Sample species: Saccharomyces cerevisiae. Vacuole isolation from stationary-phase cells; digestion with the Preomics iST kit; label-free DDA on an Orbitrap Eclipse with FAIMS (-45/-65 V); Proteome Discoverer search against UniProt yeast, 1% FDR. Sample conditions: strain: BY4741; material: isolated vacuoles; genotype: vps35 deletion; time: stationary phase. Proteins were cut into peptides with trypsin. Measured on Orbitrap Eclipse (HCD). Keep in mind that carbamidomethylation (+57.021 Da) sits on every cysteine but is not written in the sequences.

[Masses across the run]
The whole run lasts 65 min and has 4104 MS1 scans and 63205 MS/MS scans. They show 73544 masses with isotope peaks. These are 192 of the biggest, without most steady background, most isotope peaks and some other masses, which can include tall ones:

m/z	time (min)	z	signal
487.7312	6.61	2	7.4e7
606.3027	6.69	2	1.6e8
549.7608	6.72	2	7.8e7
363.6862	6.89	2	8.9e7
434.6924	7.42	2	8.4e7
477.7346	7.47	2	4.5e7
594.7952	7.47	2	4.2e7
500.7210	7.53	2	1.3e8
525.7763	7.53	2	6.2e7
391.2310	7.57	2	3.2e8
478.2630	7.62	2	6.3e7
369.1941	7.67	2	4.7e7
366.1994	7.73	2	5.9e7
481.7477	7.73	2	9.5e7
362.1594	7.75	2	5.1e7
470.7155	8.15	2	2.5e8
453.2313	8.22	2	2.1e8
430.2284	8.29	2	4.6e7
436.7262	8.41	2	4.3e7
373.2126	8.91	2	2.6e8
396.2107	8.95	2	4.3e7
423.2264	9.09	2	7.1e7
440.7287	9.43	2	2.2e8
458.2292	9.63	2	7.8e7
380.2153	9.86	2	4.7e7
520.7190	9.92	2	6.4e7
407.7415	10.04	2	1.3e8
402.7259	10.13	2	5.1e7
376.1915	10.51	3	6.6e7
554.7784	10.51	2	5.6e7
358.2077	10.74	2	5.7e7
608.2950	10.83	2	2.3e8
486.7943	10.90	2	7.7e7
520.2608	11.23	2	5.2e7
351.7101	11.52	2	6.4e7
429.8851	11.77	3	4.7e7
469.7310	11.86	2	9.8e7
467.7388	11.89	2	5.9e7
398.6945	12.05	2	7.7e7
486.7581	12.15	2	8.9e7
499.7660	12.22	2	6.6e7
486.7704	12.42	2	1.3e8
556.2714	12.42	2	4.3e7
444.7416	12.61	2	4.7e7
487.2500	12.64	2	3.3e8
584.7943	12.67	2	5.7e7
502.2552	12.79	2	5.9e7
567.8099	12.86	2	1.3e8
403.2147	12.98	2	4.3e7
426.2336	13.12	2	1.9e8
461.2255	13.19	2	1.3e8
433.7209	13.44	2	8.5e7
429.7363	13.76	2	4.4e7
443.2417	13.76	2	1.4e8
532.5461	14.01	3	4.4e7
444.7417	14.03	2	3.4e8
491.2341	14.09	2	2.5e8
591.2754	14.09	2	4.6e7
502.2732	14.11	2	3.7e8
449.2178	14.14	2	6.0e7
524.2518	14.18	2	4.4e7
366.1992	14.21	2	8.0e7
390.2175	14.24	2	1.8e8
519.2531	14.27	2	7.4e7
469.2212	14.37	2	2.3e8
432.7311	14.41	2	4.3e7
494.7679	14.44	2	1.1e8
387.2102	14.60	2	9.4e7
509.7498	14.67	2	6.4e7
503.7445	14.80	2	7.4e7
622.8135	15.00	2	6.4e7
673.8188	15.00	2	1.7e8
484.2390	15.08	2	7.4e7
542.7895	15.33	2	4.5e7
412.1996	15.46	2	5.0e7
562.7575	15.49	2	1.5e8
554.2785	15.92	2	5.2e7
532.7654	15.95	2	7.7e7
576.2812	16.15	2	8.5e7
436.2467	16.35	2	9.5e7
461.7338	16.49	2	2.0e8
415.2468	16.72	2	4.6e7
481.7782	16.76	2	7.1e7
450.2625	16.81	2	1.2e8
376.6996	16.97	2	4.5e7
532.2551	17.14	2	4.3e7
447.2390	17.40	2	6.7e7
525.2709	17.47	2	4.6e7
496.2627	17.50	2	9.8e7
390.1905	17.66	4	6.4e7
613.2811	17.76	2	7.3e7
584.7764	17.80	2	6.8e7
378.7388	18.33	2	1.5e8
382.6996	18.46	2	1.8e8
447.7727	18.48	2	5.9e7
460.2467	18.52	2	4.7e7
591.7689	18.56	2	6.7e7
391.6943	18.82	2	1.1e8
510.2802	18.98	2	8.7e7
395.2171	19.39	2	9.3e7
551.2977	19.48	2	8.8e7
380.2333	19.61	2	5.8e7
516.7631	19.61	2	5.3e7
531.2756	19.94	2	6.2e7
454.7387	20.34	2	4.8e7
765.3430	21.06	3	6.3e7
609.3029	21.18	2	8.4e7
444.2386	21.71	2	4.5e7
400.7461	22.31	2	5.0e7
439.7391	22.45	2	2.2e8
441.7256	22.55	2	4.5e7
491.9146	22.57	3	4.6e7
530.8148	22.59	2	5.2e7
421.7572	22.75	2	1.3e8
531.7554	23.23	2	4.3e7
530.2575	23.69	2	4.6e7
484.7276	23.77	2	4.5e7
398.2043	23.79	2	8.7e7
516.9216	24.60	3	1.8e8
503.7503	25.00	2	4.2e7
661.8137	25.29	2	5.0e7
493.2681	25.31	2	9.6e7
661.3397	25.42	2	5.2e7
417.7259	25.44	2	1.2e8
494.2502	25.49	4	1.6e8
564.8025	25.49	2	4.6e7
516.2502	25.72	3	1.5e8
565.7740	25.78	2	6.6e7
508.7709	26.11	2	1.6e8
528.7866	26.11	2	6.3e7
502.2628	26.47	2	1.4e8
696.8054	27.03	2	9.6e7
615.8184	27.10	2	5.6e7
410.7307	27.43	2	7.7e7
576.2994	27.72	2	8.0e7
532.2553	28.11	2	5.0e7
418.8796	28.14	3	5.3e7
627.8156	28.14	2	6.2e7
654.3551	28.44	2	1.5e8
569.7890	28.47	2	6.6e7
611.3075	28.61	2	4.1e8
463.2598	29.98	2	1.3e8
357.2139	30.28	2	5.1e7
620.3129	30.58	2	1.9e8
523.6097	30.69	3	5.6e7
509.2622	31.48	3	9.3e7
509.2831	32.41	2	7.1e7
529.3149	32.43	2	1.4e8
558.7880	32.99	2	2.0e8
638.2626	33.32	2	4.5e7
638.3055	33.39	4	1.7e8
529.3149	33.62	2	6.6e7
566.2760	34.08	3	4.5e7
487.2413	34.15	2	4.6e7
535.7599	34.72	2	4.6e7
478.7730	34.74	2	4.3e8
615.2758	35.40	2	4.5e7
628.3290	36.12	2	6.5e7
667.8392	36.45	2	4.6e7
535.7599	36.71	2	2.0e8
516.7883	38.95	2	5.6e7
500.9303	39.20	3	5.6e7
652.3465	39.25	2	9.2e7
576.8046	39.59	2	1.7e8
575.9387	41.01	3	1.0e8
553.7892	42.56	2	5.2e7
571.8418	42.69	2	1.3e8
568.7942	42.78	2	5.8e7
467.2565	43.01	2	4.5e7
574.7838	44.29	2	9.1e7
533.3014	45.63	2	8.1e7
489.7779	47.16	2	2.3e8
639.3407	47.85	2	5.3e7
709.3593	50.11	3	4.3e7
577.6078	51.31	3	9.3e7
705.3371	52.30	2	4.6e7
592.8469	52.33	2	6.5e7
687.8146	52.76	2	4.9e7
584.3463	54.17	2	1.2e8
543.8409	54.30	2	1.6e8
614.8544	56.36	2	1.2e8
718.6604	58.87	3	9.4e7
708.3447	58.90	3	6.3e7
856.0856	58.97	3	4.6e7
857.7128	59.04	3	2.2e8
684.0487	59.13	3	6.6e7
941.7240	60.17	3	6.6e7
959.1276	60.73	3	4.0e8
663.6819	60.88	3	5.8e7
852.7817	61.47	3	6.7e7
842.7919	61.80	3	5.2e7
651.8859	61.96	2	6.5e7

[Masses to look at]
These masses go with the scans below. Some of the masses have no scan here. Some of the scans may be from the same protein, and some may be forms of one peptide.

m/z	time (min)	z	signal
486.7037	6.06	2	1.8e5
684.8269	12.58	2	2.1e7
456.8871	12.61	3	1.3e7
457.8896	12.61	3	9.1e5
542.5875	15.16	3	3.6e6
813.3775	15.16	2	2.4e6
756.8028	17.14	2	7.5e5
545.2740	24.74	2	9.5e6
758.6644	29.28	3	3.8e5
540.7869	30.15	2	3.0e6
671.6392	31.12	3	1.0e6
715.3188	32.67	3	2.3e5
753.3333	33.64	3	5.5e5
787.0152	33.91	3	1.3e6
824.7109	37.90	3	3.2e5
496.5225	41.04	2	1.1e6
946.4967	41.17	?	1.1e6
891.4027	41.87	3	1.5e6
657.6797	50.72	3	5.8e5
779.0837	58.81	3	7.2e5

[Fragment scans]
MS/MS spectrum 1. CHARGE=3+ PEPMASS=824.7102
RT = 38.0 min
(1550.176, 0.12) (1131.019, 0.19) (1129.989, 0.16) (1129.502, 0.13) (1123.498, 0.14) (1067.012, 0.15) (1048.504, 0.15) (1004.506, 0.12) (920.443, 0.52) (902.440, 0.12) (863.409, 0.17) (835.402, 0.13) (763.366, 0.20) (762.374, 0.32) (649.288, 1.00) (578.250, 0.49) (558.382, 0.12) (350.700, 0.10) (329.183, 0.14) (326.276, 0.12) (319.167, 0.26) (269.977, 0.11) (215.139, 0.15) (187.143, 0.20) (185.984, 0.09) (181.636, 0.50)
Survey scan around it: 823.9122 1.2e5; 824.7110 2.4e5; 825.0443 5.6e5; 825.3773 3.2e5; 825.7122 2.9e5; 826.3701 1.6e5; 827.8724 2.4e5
Matches:
- LTNMDEVHGGSPWGAGTIAGSDGSR	high
Source protein: Protoplast secreted protein 2 (PST2, Q12335)
Ions assigned:
- 187.143: a2
- 215.139: b2
- 319.167: y3
- 329.183: b3
- 578.250: y6
- 649.288: y7
- 762.374: y8
- 835.402: y18²⁺
- 863.409: y9
- 902.440: y10-H2O
- 920.443: y10
- 1048.504: y12
- 1123.498: b11-H2O
- 1129.502: y23²⁺

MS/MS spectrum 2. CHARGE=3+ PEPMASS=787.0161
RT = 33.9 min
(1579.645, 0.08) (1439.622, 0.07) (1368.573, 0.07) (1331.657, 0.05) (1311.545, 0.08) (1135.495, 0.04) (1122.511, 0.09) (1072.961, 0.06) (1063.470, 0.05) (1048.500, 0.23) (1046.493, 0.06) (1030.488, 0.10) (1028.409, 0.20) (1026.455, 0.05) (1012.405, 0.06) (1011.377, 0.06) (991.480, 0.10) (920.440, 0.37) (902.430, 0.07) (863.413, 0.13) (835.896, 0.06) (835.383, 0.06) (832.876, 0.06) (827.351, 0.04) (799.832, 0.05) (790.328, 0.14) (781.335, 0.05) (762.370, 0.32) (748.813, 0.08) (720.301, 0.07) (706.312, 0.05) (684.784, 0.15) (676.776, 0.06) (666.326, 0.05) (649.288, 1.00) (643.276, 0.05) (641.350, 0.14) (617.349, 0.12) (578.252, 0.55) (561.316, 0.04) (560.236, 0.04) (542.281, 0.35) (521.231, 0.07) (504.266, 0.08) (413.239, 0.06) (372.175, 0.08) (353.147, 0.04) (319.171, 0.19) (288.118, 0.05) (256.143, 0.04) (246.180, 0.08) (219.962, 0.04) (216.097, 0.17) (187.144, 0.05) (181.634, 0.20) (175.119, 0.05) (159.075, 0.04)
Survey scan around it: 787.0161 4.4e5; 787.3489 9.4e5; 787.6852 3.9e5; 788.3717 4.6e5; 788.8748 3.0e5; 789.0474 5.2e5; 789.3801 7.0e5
Compared with scan 1, this peptide measures about 113.08 Da lighter. Shared peaks include that scan's y3, y6, y7, y8, y9, y10, y12 and y18²⁺. Shifted by that mass: that scan's b3 to 216.097 (b2 here).
Matches:
- TNMDEVHGGSPWGAGTIAGSDGSR	very high
Source protein: Protoplast secreted protein 2 (PST2, Q12335)
Ions assigned:
- 159.075: int. GT
- 175.119: y1
- 216.097: b2
- 319.171: y3
- 521.231: y5
- 560.236: y6-H2O
- 578.252: y6
- 649.288: y7
- 666.326: y14²⁺
- 684.784: b13²⁺
- 720.301: b14²⁺
- 748.813: b15²⁺
- 762.370: y8
- 781.335: prec-NH3³⁺
- 790.328: b16-H2O²⁺
- 835.383: y18²⁺
- 863.413: y9
- 902.430: y10-H2O
- 920.440: y10
- 991.480: y11
- 1011.377: b10-NH3
- 1028.409: b10
- 1030.488: y12-H2O
- 1048.500: y12
- 1063.470: y22-H2O²⁺
- 1311.545: b12
- 1368.573: b13
- 1579.645: b16-H2O

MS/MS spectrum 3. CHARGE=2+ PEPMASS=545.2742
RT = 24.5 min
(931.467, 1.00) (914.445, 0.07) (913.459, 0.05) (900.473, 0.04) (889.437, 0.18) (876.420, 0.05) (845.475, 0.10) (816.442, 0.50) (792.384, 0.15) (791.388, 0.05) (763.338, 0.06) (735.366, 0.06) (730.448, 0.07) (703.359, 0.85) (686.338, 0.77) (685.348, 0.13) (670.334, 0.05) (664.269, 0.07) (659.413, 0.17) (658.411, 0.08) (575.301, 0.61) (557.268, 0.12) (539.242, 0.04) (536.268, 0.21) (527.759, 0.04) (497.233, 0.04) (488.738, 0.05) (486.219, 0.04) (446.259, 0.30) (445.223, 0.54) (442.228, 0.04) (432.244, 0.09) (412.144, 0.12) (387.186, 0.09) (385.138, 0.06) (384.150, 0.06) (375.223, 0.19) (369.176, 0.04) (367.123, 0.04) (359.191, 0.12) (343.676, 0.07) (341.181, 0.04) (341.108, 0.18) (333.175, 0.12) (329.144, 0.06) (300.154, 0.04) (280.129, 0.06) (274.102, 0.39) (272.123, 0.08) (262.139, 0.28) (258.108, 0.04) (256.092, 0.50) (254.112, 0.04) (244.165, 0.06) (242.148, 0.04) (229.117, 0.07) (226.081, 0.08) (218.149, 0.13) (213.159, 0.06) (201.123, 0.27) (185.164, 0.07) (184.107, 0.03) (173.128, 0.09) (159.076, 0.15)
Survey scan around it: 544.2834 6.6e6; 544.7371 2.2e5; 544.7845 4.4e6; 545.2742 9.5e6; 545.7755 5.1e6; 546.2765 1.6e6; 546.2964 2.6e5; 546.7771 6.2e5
Matches:
- GTDLQEALDK	very high
Source protein: Protein MEH1 (MEH1, Q02205)
Ions assigned:
- 159.076: b2
- 201.123: int. DL-CO
- 229.117: int. DL
- 242.148: int. LQ
- 256.092: b3-H2O
- 258.108: int. QE
- 262.139: y2
- 274.102: b3
- 300.154: int. ALD
- 329.144: int. QEA
- 359.191: a4
- 369.176: b4-H2O
- 375.223: y3
- 387.186: b4
- 442.228: int. LQEA
- 446.259: y4
- 486.219: int. DLQE
- 497.233: b5-H2O
- 536.268: prec-H2O²⁺
- 575.301: y5
- 685.348: y6-H2O
- 686.338: y6-NH3
- 703.359: y6
- 816.442: y7
- 913.459: y8-H2O
- 914.445: y8-NH3
- 931.467: y8

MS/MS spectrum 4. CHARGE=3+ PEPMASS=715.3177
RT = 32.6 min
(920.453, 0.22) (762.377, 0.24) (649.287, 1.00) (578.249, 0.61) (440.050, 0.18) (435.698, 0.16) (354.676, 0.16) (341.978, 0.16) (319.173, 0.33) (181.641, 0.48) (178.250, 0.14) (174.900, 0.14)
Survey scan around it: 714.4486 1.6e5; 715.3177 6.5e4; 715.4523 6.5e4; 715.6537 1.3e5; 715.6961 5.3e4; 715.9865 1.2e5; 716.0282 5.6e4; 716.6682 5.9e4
Relative to scan 2, the neutral mass is about 215.10 Da lighter. Recurring here: that scan's y3, y6, y7, y8 and y10.
Matches:
- MDEVHGGSPWGAGTIAGSDGSR	low
Source protein: Protoplast secreted protein 2 (PST2, Q12335), if the peptide is right
Ions assigned:
- 319.173: y3
- 578.249: y6
- 649.287: y7
- 762.377: y8
- 920.453: y10

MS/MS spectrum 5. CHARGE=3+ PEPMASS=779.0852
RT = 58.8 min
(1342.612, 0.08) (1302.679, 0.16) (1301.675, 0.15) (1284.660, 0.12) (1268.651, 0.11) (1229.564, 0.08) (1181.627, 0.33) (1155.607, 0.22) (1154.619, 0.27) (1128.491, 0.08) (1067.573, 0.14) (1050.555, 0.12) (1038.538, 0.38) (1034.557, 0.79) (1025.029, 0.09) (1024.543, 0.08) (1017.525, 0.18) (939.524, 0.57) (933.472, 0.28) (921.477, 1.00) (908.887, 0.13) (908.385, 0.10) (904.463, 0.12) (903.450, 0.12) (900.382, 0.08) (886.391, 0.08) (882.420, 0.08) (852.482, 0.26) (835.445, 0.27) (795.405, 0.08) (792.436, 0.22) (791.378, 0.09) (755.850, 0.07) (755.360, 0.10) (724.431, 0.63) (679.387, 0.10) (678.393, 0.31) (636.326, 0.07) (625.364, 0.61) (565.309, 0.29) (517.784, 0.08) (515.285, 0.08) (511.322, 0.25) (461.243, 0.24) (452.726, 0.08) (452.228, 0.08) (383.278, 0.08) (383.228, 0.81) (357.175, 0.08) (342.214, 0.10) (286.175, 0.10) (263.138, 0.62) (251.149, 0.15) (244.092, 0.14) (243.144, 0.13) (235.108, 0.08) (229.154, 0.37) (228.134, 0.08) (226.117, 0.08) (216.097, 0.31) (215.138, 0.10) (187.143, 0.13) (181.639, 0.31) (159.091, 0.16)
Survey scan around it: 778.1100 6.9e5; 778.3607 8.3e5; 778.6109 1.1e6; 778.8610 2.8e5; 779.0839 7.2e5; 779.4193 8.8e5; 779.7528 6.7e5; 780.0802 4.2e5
Matches:
- LHSNILNEIFSQSQVNKPGPL	very high
Source protein: Protein MEH1 (MEH1, Q02205)
Ions assigned:
- 216.097: int. SQ
- 228.134: int. NI
- 229.154: y2
- 235.108: int. FS
- 243.144: int. NK
- 244.092: int. NE
- 251.149: b2
- 286.175: y3
- 342.214: int. VNK
- 357.175: int. LNE
- 383.228: y4
- 452.228: b4
- 452.726: b8-NH3²⁺
- 461.243: b8²⁺
- 511.322: y5
- 517.784: b9²⁺
- 565.309: b5
- 625.364: y6
- 678.393: b6
- 724.431: y7
- 792.436: b7
- 852.482: y8
- 904.463: b8-NH3
- 921.477: b8
- 939.524: y9
- 1017.525: b9-NH3
- 1034.557: b9
- 1050.555: y10-NH3
- 1067.573: y10
- 1154.619: y11
- 1181.627: b10
- 1268.651: b11
- 1284.660: y12-NH3
- 1301.675: y12
- 1302.679: y12 M+1

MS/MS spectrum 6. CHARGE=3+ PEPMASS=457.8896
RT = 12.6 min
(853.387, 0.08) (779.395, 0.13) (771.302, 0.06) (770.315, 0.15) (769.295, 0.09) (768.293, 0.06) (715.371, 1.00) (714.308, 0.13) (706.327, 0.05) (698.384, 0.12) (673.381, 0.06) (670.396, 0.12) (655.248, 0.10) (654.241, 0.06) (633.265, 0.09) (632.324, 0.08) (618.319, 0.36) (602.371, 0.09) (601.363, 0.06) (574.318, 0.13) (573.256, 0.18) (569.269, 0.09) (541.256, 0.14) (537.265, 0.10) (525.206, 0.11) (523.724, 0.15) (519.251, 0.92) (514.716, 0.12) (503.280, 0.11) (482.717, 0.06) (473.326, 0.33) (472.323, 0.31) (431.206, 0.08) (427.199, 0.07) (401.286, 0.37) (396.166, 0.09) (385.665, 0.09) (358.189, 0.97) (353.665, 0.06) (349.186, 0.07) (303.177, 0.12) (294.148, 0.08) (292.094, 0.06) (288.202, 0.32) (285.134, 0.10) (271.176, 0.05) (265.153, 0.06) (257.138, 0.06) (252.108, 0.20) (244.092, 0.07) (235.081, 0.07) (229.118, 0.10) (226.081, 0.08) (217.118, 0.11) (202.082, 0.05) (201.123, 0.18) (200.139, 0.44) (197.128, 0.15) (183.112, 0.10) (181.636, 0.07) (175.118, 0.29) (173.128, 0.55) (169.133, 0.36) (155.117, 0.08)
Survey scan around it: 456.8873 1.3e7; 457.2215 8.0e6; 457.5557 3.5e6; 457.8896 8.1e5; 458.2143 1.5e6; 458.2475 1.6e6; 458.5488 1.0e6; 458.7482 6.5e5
Matches:
- NHSGEENEALLR selected as M+3	very high
Source protein: Protein MEH1 (MEH1, Q02205)
Ions assigned:
- 175.118: y1
- 235.081: b2-NH3
- 252.108: b2
- 271.176: y2-NH3
- 288.202: y2
- 396.166: b4
- 401.286: y3
- 472.323: y4
- 525.206: b5
- 601.363: y5
- 602.371: y5 M+1
- 654.241: b6
- 655.248: b6 M+1
- 698.384: y6-NH3
- 768.293: b7
- 769.295: b7 M+1

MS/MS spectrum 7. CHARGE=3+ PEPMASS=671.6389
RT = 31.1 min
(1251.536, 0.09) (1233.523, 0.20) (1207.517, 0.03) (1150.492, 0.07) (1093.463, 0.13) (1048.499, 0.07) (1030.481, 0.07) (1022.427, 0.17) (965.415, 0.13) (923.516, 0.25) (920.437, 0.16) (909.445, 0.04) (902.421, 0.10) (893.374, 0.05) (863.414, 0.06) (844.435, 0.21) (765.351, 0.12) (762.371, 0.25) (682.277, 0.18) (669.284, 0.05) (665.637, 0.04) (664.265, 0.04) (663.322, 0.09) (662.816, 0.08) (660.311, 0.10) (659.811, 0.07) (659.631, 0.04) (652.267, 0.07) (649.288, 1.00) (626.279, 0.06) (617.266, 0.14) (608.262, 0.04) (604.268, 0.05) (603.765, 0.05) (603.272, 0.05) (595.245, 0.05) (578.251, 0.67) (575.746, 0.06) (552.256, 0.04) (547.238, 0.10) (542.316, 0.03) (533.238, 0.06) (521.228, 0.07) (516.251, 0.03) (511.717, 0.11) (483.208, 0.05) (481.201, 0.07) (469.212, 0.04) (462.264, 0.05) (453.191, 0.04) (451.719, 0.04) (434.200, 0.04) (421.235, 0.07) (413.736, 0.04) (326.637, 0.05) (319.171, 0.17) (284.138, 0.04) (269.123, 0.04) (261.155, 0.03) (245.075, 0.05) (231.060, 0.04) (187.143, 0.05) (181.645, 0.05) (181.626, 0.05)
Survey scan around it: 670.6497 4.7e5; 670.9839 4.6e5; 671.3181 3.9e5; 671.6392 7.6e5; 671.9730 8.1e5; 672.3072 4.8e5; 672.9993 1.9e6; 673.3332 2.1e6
Relative to scan 2, this peptide measures about 346.13 Da lighter. Recurring here: scan 2's y3, y5, y6, y7, y8, y9, y10 and y12. Moved by the same mass, divided by the ion's charge: scan 2's b10 to 682.277 (b7 here), b12 to 965.415 (b9 here), b13 to 1022.427 (b10 here), b13²⁺ to 511.717 (b10²⁺ here), b14²⁺ to 547.238 (b11²⁺ here).
Matches:
- DEVHGGSPWGAGTIAGSDGSR	very high
Source protein: Protoplast secreted protein 2 (PST2, Q12335)
Ions assigned:
- 245.075: b2
- 284.138: int. PW
- 319.171: y3
- 434.200: y4
- 451.719: y10-H2O²⁺
- 481.201: b4
- 483.208: b9²⁺
- 511.717: b10²⁺
- 521.228: y5
- 547.238: b11²⁺
- 575.746: b12²⁺
- 578.251: y6
- 595.245: b6
- 617.266: b13-H2O²⁺
- 626.279: b13²⁺
- 649.288: y7
- 664.265: b7-H2O
- 665.637: prec-H2O³⁺
- 682.277: b7
- 762.371: y8
- 863.414: y9
- 902.421: y10-H2O
- 920.437: y10
- 965.415: b9
- 1022.427: b10
- 1030.481: y12-H2O
- 1048.499: y12
- 1093.463: b11
- 1150.492: b12
- 1233.523: b13-H2O
- 1251.536: b13

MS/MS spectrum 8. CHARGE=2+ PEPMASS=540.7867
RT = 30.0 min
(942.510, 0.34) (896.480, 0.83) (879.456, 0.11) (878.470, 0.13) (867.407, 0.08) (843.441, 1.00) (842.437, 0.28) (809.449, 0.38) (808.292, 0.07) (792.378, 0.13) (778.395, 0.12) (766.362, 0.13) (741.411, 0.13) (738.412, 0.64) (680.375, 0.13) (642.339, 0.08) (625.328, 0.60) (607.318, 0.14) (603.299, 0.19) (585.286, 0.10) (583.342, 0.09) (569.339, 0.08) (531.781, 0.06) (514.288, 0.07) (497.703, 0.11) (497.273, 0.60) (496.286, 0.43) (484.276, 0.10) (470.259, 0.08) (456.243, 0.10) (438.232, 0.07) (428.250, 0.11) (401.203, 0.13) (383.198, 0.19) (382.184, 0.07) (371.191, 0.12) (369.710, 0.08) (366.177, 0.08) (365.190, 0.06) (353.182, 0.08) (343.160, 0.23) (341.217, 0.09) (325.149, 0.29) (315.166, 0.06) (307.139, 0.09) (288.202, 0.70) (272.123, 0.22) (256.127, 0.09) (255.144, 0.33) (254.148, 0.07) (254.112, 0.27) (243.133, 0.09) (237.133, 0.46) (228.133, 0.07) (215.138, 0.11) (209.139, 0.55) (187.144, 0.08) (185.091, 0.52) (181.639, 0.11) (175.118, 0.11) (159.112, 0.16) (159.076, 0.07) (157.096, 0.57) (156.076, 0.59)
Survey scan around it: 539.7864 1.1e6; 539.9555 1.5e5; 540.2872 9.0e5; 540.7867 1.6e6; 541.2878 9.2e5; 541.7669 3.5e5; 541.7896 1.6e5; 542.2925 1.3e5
Matches:
- SPSALELQVH	very high
Source protein: Protoplast secreted protein 2 (PST2, Q12335)
Ions assigned:
- 156.076: y1
- 157.096: a2
- 159.076: int. SA
- 185.091: b2
- 215.138: int. LE-CO
- 228.133: int. QV
- 237.133: y2-H2O
- 243.133: int. LE
- 254.112: b3-H2O
- 255.144: y2
- 256.127: int. PSA
- 272.123: b3
- 315.166: a4
- 325.149: b4-H2O
- 341.217: int. LQV
- 343.160: b4
- 353.182: int. ELQ-H2O
- 365.190: y3-H2O
- 366.177: y3-NH3
- 369.710: y6²⁺
- 371.191: int. ELQ
- 383.198: y3
- 401.203: int. SALE
- 428.250: a5
- 438.232: b5-H2O
- 456.243: b5
- 470.259: int. ELQV
- 484.276: int. LELQ
- 496.286: y4
- 497.273: y9²⁺
- 531.781: prec-H2O²⁺
- 585.286: b6
- 607.318: y5-H2O
- 625.328: y5
- 738.412: y6
- 809.449: y7
- 878.470: y8-H2O
- 879.456: y8-NH3
- 896.480: y8

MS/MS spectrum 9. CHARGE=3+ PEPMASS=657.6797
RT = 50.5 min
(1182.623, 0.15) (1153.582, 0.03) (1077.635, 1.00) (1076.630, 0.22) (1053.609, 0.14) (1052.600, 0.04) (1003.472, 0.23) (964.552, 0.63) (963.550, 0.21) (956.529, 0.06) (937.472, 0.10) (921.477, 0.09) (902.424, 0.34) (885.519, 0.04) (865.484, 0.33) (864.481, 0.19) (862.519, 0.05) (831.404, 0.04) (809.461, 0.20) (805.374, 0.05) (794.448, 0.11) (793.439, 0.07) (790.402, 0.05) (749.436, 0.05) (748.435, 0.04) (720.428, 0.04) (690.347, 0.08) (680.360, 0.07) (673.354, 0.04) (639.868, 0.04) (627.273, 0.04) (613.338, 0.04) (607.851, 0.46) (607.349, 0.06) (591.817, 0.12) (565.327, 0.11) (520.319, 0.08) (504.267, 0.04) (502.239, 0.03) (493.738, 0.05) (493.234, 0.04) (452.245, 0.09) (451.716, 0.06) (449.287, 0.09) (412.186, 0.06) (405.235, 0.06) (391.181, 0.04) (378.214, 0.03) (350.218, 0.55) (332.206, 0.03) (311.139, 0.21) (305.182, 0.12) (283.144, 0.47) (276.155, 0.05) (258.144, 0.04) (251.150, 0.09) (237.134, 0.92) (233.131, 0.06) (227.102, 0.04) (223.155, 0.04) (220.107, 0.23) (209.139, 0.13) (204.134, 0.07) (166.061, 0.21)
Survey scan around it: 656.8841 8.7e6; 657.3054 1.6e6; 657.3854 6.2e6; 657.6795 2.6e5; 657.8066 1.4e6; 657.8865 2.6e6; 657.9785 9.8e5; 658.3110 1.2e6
Matches:
- LHSNILNEIFSQSQVNK	low
Source protein: Protein MEH1 (MEH1, Q02205), if the peptide is right
Ions assigned:
- 223.155: a2
- 251.150: b2
- 452.245: b8-H2O²⁺
- 690.347: b12-NH3²⁺
- 790.402: y7
- 921.477: b8
- 937.472: y8

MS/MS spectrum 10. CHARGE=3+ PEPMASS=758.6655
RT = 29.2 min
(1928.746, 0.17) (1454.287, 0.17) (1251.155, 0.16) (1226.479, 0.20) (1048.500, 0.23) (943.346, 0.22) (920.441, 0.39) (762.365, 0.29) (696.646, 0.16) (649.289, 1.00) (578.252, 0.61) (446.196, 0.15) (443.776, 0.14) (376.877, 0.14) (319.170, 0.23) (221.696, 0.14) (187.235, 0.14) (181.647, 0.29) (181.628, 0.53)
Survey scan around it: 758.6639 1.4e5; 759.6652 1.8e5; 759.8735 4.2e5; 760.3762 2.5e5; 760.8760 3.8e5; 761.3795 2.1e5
Relative to scan 2, the neutral mass is about 85.05 Da lighter. The peaks in common include that scan's y3, y6, y7, y8, y10 and y12. Moved by the same mass: scan 2's b10 to 943.346 (b9 here), b12 to 1226.479 (b11 here).
Matches:
- NM(+15.99)DEVHGGSPWGAGTIAGSDGSR	high
Source protein: Protoplast secreted protein 2 (PST2, Q12335)
Ions assigned:
- 319.170: y3
- 578.252: y6
- 649.289: y7
- 762.365: y8
- 920.441: y10
- 943.346: b9
- 1048.500: y12
- 1226.479: b11

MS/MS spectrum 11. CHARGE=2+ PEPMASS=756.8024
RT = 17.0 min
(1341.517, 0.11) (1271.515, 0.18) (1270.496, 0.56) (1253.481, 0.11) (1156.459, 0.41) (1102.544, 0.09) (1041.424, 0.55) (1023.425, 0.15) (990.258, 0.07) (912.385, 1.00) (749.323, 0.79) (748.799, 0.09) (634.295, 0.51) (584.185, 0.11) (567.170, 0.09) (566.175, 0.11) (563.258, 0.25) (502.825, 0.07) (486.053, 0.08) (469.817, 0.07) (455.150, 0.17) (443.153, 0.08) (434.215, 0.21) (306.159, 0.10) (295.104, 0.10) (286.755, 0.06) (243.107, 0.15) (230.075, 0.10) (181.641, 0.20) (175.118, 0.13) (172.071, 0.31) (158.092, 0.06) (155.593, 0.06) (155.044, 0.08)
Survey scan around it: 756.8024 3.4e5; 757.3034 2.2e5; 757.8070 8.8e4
Matches:
- GNANDEYDAEQMR	very high
Source protein: Protein MEH1 (MEH1, Q02205)
Ions assigned:
- 155.044: b2-NH3
- 158.092: y1-NH3
- 172.071: b2
- 175.118: y1
- 230.075: int. ND
- 243.107: b3
- 306.159: y2
- 434.215: y3
- 455.150: b5-NH3
- 563.258: y4
- 584.185: b6-NH3
- 634.295: y5
- 749.323: y6
- 912.385: y7
- 1023.425: y8-H2O
- 1041.424: y8
- 1156.459: y9
- 1253.481: y10-NH3
- 1270.496: y10
- 1341.517: y11

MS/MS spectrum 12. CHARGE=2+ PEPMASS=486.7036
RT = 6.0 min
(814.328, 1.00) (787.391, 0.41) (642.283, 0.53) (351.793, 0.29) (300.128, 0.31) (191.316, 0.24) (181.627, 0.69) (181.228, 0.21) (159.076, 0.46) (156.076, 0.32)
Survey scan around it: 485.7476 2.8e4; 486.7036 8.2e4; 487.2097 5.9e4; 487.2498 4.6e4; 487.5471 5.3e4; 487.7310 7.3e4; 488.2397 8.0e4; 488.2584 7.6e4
Matches:
- SAGDDNLSGH	high
Source protein: Protein MEH1 (MEH1, Q02205)
Ions assigned:
- 156.076: y1
- 159.076: b2
- 300.128: y3
- 642.283: y6
- 814.328: y8

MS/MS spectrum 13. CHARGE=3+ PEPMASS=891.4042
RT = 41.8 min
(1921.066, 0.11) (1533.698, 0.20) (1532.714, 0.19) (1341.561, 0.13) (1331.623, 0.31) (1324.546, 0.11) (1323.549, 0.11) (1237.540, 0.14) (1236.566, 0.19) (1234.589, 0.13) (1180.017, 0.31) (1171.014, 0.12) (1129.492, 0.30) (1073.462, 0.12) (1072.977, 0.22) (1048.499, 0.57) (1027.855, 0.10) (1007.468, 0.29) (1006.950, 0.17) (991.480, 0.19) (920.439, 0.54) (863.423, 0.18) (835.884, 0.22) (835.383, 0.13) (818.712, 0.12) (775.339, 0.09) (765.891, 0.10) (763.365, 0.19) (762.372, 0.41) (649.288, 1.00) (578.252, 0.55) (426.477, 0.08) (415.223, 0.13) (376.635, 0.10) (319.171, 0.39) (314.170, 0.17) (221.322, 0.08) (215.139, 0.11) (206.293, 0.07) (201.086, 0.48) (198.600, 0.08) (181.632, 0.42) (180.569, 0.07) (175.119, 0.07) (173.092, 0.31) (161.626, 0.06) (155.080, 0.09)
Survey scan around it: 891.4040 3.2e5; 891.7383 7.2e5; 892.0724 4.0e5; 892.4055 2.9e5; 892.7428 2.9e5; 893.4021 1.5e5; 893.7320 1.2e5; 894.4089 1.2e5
Relative to scan 1, the neutral mass is about 200.08 Da heavier. The peaks in common include that scan's y6, y7, y8, y9, y10, y12, y18²⁺ and y23²⁺. Moved by the same mass: scan 1's b2 to 415.223 (b4 here).
Matches:
- AELTNMDEVHGGSPWGAGTIAGSDGSR	very high
Source protein: Protoplast secreted protein 2 (PST2, Q12335)
Ions assigned:
- 173.092: a2
- 175.119: y1
- 201.086: b2
- 215.139: int. LT
- 314.170: b3
- 319.171: y3
- 415.223: b4
- 578.252: y6
- 649.288: y7
- 762.372: y8
- 775.339: b7
- 835.383: y18²⁺
- 835.884: y18²⁺ M+1
- 863.423: y9
- 920.439: y10
- 991.480: y11
- 1006.950: y21²⁺
- 1048.499: y12
- 1129.492: y23²⁺
- 1171.014: y24-H2O²⁺
- 1180.017: y24²⁺
- 1234.589: y13
- 1236.566: y25²⁺
- 1323.549: b13-H2O
- 1324.546: b13-NH3
- 1331.623: y14
- 1341.561: b13
- 1532.714: y17

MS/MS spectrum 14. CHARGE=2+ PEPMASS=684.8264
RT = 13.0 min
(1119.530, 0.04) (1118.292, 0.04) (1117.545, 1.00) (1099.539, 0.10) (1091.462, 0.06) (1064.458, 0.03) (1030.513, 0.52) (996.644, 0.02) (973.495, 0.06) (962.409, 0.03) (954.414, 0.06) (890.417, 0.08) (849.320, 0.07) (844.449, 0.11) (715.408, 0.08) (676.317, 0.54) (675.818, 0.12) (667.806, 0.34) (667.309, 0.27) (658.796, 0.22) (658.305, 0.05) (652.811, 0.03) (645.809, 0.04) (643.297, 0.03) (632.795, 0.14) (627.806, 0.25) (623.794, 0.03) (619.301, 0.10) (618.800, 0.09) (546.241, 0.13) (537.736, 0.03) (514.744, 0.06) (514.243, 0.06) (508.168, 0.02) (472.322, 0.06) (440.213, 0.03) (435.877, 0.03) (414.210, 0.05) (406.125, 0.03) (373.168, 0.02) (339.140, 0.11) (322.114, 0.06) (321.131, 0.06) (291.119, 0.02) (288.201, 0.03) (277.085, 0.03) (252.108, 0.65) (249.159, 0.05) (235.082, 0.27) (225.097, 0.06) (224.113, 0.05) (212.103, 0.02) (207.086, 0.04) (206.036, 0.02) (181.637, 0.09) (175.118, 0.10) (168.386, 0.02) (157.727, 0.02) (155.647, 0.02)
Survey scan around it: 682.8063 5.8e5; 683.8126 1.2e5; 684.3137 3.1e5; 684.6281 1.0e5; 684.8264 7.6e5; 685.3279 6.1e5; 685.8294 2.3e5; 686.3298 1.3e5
Matches:
- NHSGEENEALLR	very high
Source protein: Protein MEH1 (MEH1, Q02205)
Ions assigned:
- 175.118: y1
- 207.086: int. HS-H2O
- 224.113: a2
- 225.097: int. HS
- 235.082: b2-NH3
- 252.108: b2
- 288.201: y2
- 321.131: b3-H2O
- 322.114: b3-NH3
- 339.140: b3
- 472.322: y4
- 618.800: y11-H2O²⁺
- 619.301: y11-H2O²⁺ M+1
- 627.806: y11²⁺
- 675.818: prec-H2O²⁺
- 676.317: prec-NH3²⁺
- 715.408: y6
- 844.449: y7
- 973.495: y8
- 1030.513: y9
- 1099.539: y10-H2O
- 1117.545: y10

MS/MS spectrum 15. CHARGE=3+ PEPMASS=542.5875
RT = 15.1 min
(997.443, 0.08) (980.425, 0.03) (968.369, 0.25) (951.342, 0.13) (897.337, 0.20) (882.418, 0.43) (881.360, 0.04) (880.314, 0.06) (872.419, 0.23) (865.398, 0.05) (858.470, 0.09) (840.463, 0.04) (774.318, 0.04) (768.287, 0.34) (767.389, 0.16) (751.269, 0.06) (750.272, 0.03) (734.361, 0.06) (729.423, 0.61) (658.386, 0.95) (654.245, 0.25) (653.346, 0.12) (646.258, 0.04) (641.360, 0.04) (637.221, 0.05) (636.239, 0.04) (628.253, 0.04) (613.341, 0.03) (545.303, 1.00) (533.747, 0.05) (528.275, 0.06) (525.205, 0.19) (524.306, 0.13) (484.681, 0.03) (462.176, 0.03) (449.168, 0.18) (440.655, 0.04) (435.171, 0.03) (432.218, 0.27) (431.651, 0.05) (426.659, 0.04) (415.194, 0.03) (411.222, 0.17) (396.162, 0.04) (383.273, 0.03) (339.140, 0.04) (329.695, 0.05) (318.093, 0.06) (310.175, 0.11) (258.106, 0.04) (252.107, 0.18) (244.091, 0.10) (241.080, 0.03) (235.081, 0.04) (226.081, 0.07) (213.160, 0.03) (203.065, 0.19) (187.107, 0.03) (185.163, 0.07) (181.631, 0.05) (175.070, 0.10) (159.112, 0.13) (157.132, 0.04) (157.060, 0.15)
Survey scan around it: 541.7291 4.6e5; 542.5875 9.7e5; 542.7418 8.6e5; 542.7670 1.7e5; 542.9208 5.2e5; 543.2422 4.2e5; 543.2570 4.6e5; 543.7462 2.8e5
Against scan 14, the neutral mass is about 257.10 Da heavier. Shared peaks include that scan's b2 and b3. Moved by the same mass: that scan's y1 to 432.218 (y3 here), y2 to 545.303 (y4 here), y4 to 729.423 (y6 here).
Matches:
- NHSGEENEALLREQ	very high
Source protein: Protein MEH1 (MEH1, Q02205)
Ions assigned:
- 226.081: int. EN-H2O
- 235.081: b2-NH3
- 244.091: int. EN
- 252.107: b2
- 258.106: y2-H2O
- 329.695: y5²⁺
- 339.140: b3
- 383.273: int. LLR
- 396.162: b4
- 415.194: y3-NH3
- 432.218: y3
- 440.655: b8-NH3²⁺
- 449.168: b8²⁺
- 484.681: b9²⁺
- 525.205: b5
- 528.275: y4-NH3
- 545.303: y4
- 636.239: b6-H2O
- 637.221: b6-NH3
- 641.360: y5-NH3
- 654.245: b6
- 658.386: y5
- 729.423: y6
- 750.272: b7-H2O
- 751.269: b7-NH3
- 768.287: b7
- 840.463: y7-H2O
- 858.470: y7
- 880.314: b8-NH3
- 897.337: b8
- 951.342: b9-NH3
- 968.369: b9

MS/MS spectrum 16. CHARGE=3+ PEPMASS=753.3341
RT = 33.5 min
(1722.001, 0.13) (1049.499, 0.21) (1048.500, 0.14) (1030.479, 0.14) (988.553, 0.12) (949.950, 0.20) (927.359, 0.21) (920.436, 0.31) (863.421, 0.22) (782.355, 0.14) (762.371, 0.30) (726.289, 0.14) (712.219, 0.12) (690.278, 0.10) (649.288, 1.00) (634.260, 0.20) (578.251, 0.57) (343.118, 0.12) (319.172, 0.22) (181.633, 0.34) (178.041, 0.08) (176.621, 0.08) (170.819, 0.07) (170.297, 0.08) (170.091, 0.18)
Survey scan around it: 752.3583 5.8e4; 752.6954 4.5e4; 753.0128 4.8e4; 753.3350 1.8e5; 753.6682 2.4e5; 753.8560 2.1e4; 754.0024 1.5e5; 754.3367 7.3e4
Relative to scan 10, the neutral mass is about 15.99 Da lighter. Recurring here: scan 10's y3, y6, y7, y8, y10 and y12. Moved by the same mass: scan 10's b9 to 927.359.
Matches:
- NMDEVHGGSPWGAGTIAGSDGSR	high
Source protein: Protoplast secreted protein 2 (PST2, Q12335)
Ions assigned:
- 319.172: y3
- 578.251: y6
- 634.260: b12²⁺
- 649.288: y7
- 726.289: b6
- 762.371: y8
- 863.421: y9
- 920.436: y10
- 927.359: b9
- 1030.479: y12-H2O
- 1048.500: y12

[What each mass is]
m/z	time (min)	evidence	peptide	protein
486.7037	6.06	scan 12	SAGDDNLSGH	MEH1
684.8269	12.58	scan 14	NHSGEENEALLR	MEH1
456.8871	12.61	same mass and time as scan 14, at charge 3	NHSGEENEALLR	MEH1
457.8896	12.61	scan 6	NHSGEENEALLR selected as M+3	MEH1
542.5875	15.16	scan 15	NHSGEENEALLREQ	MEH1
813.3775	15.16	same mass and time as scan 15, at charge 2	NHSGEENEALLREQ	MEH1
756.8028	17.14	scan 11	GNANDEYDAEQMR	MEH1
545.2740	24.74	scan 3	GTDLQEALDK	MEH1
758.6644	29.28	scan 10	NM(+15.99)DEVHGGSPWGAGTIAGSDGSR	PST2
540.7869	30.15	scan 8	SPSALELQVH	PST2
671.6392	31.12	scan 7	DEVHGGSPWGAGTIAGSDGSR	PST2
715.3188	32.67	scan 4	MDEVHGGSPWGAGTIAGSDGSR (uncertain)	PST2, if the peptide is right
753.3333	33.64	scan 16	NMDEVHGGSPWGAGTIAGSDGSR	PST2
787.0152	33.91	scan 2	TNMDEVHGGSPWGAGTIAGSDGSR	PST2
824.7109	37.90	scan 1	LTNMDEVHGGSPWGAGTIAGSDGSR	PST2
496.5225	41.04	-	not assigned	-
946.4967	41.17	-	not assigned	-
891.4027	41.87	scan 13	AELTNMDEVHGGSPWGAGTIAGSDGSR	PST2
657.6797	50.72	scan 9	LHSNILNEIFSQSQVNK (only a guess)	MEH1, if the peptide is right
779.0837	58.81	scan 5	LHSNILNEIFSQSQVNKPGPL	MEH1

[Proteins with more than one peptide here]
- Scans 1, 2, 7, 8, 10, 13 and 16: 6 peptides of Protoplast secreted protein 2 (PST2, Q12335). These scans cover residues 148-184 of its 198 residues. Scan 4 may belong here too.
- Scans 3, 5, 6, 11, 12, 14 and 15: 6 peptides of Protein MEH1 (MEH1, Q02205). These scans cover residues 10-23, 31-43, 86-95, 110-119 and 160-180 of its 184 residues. Scan 9 may belong here too.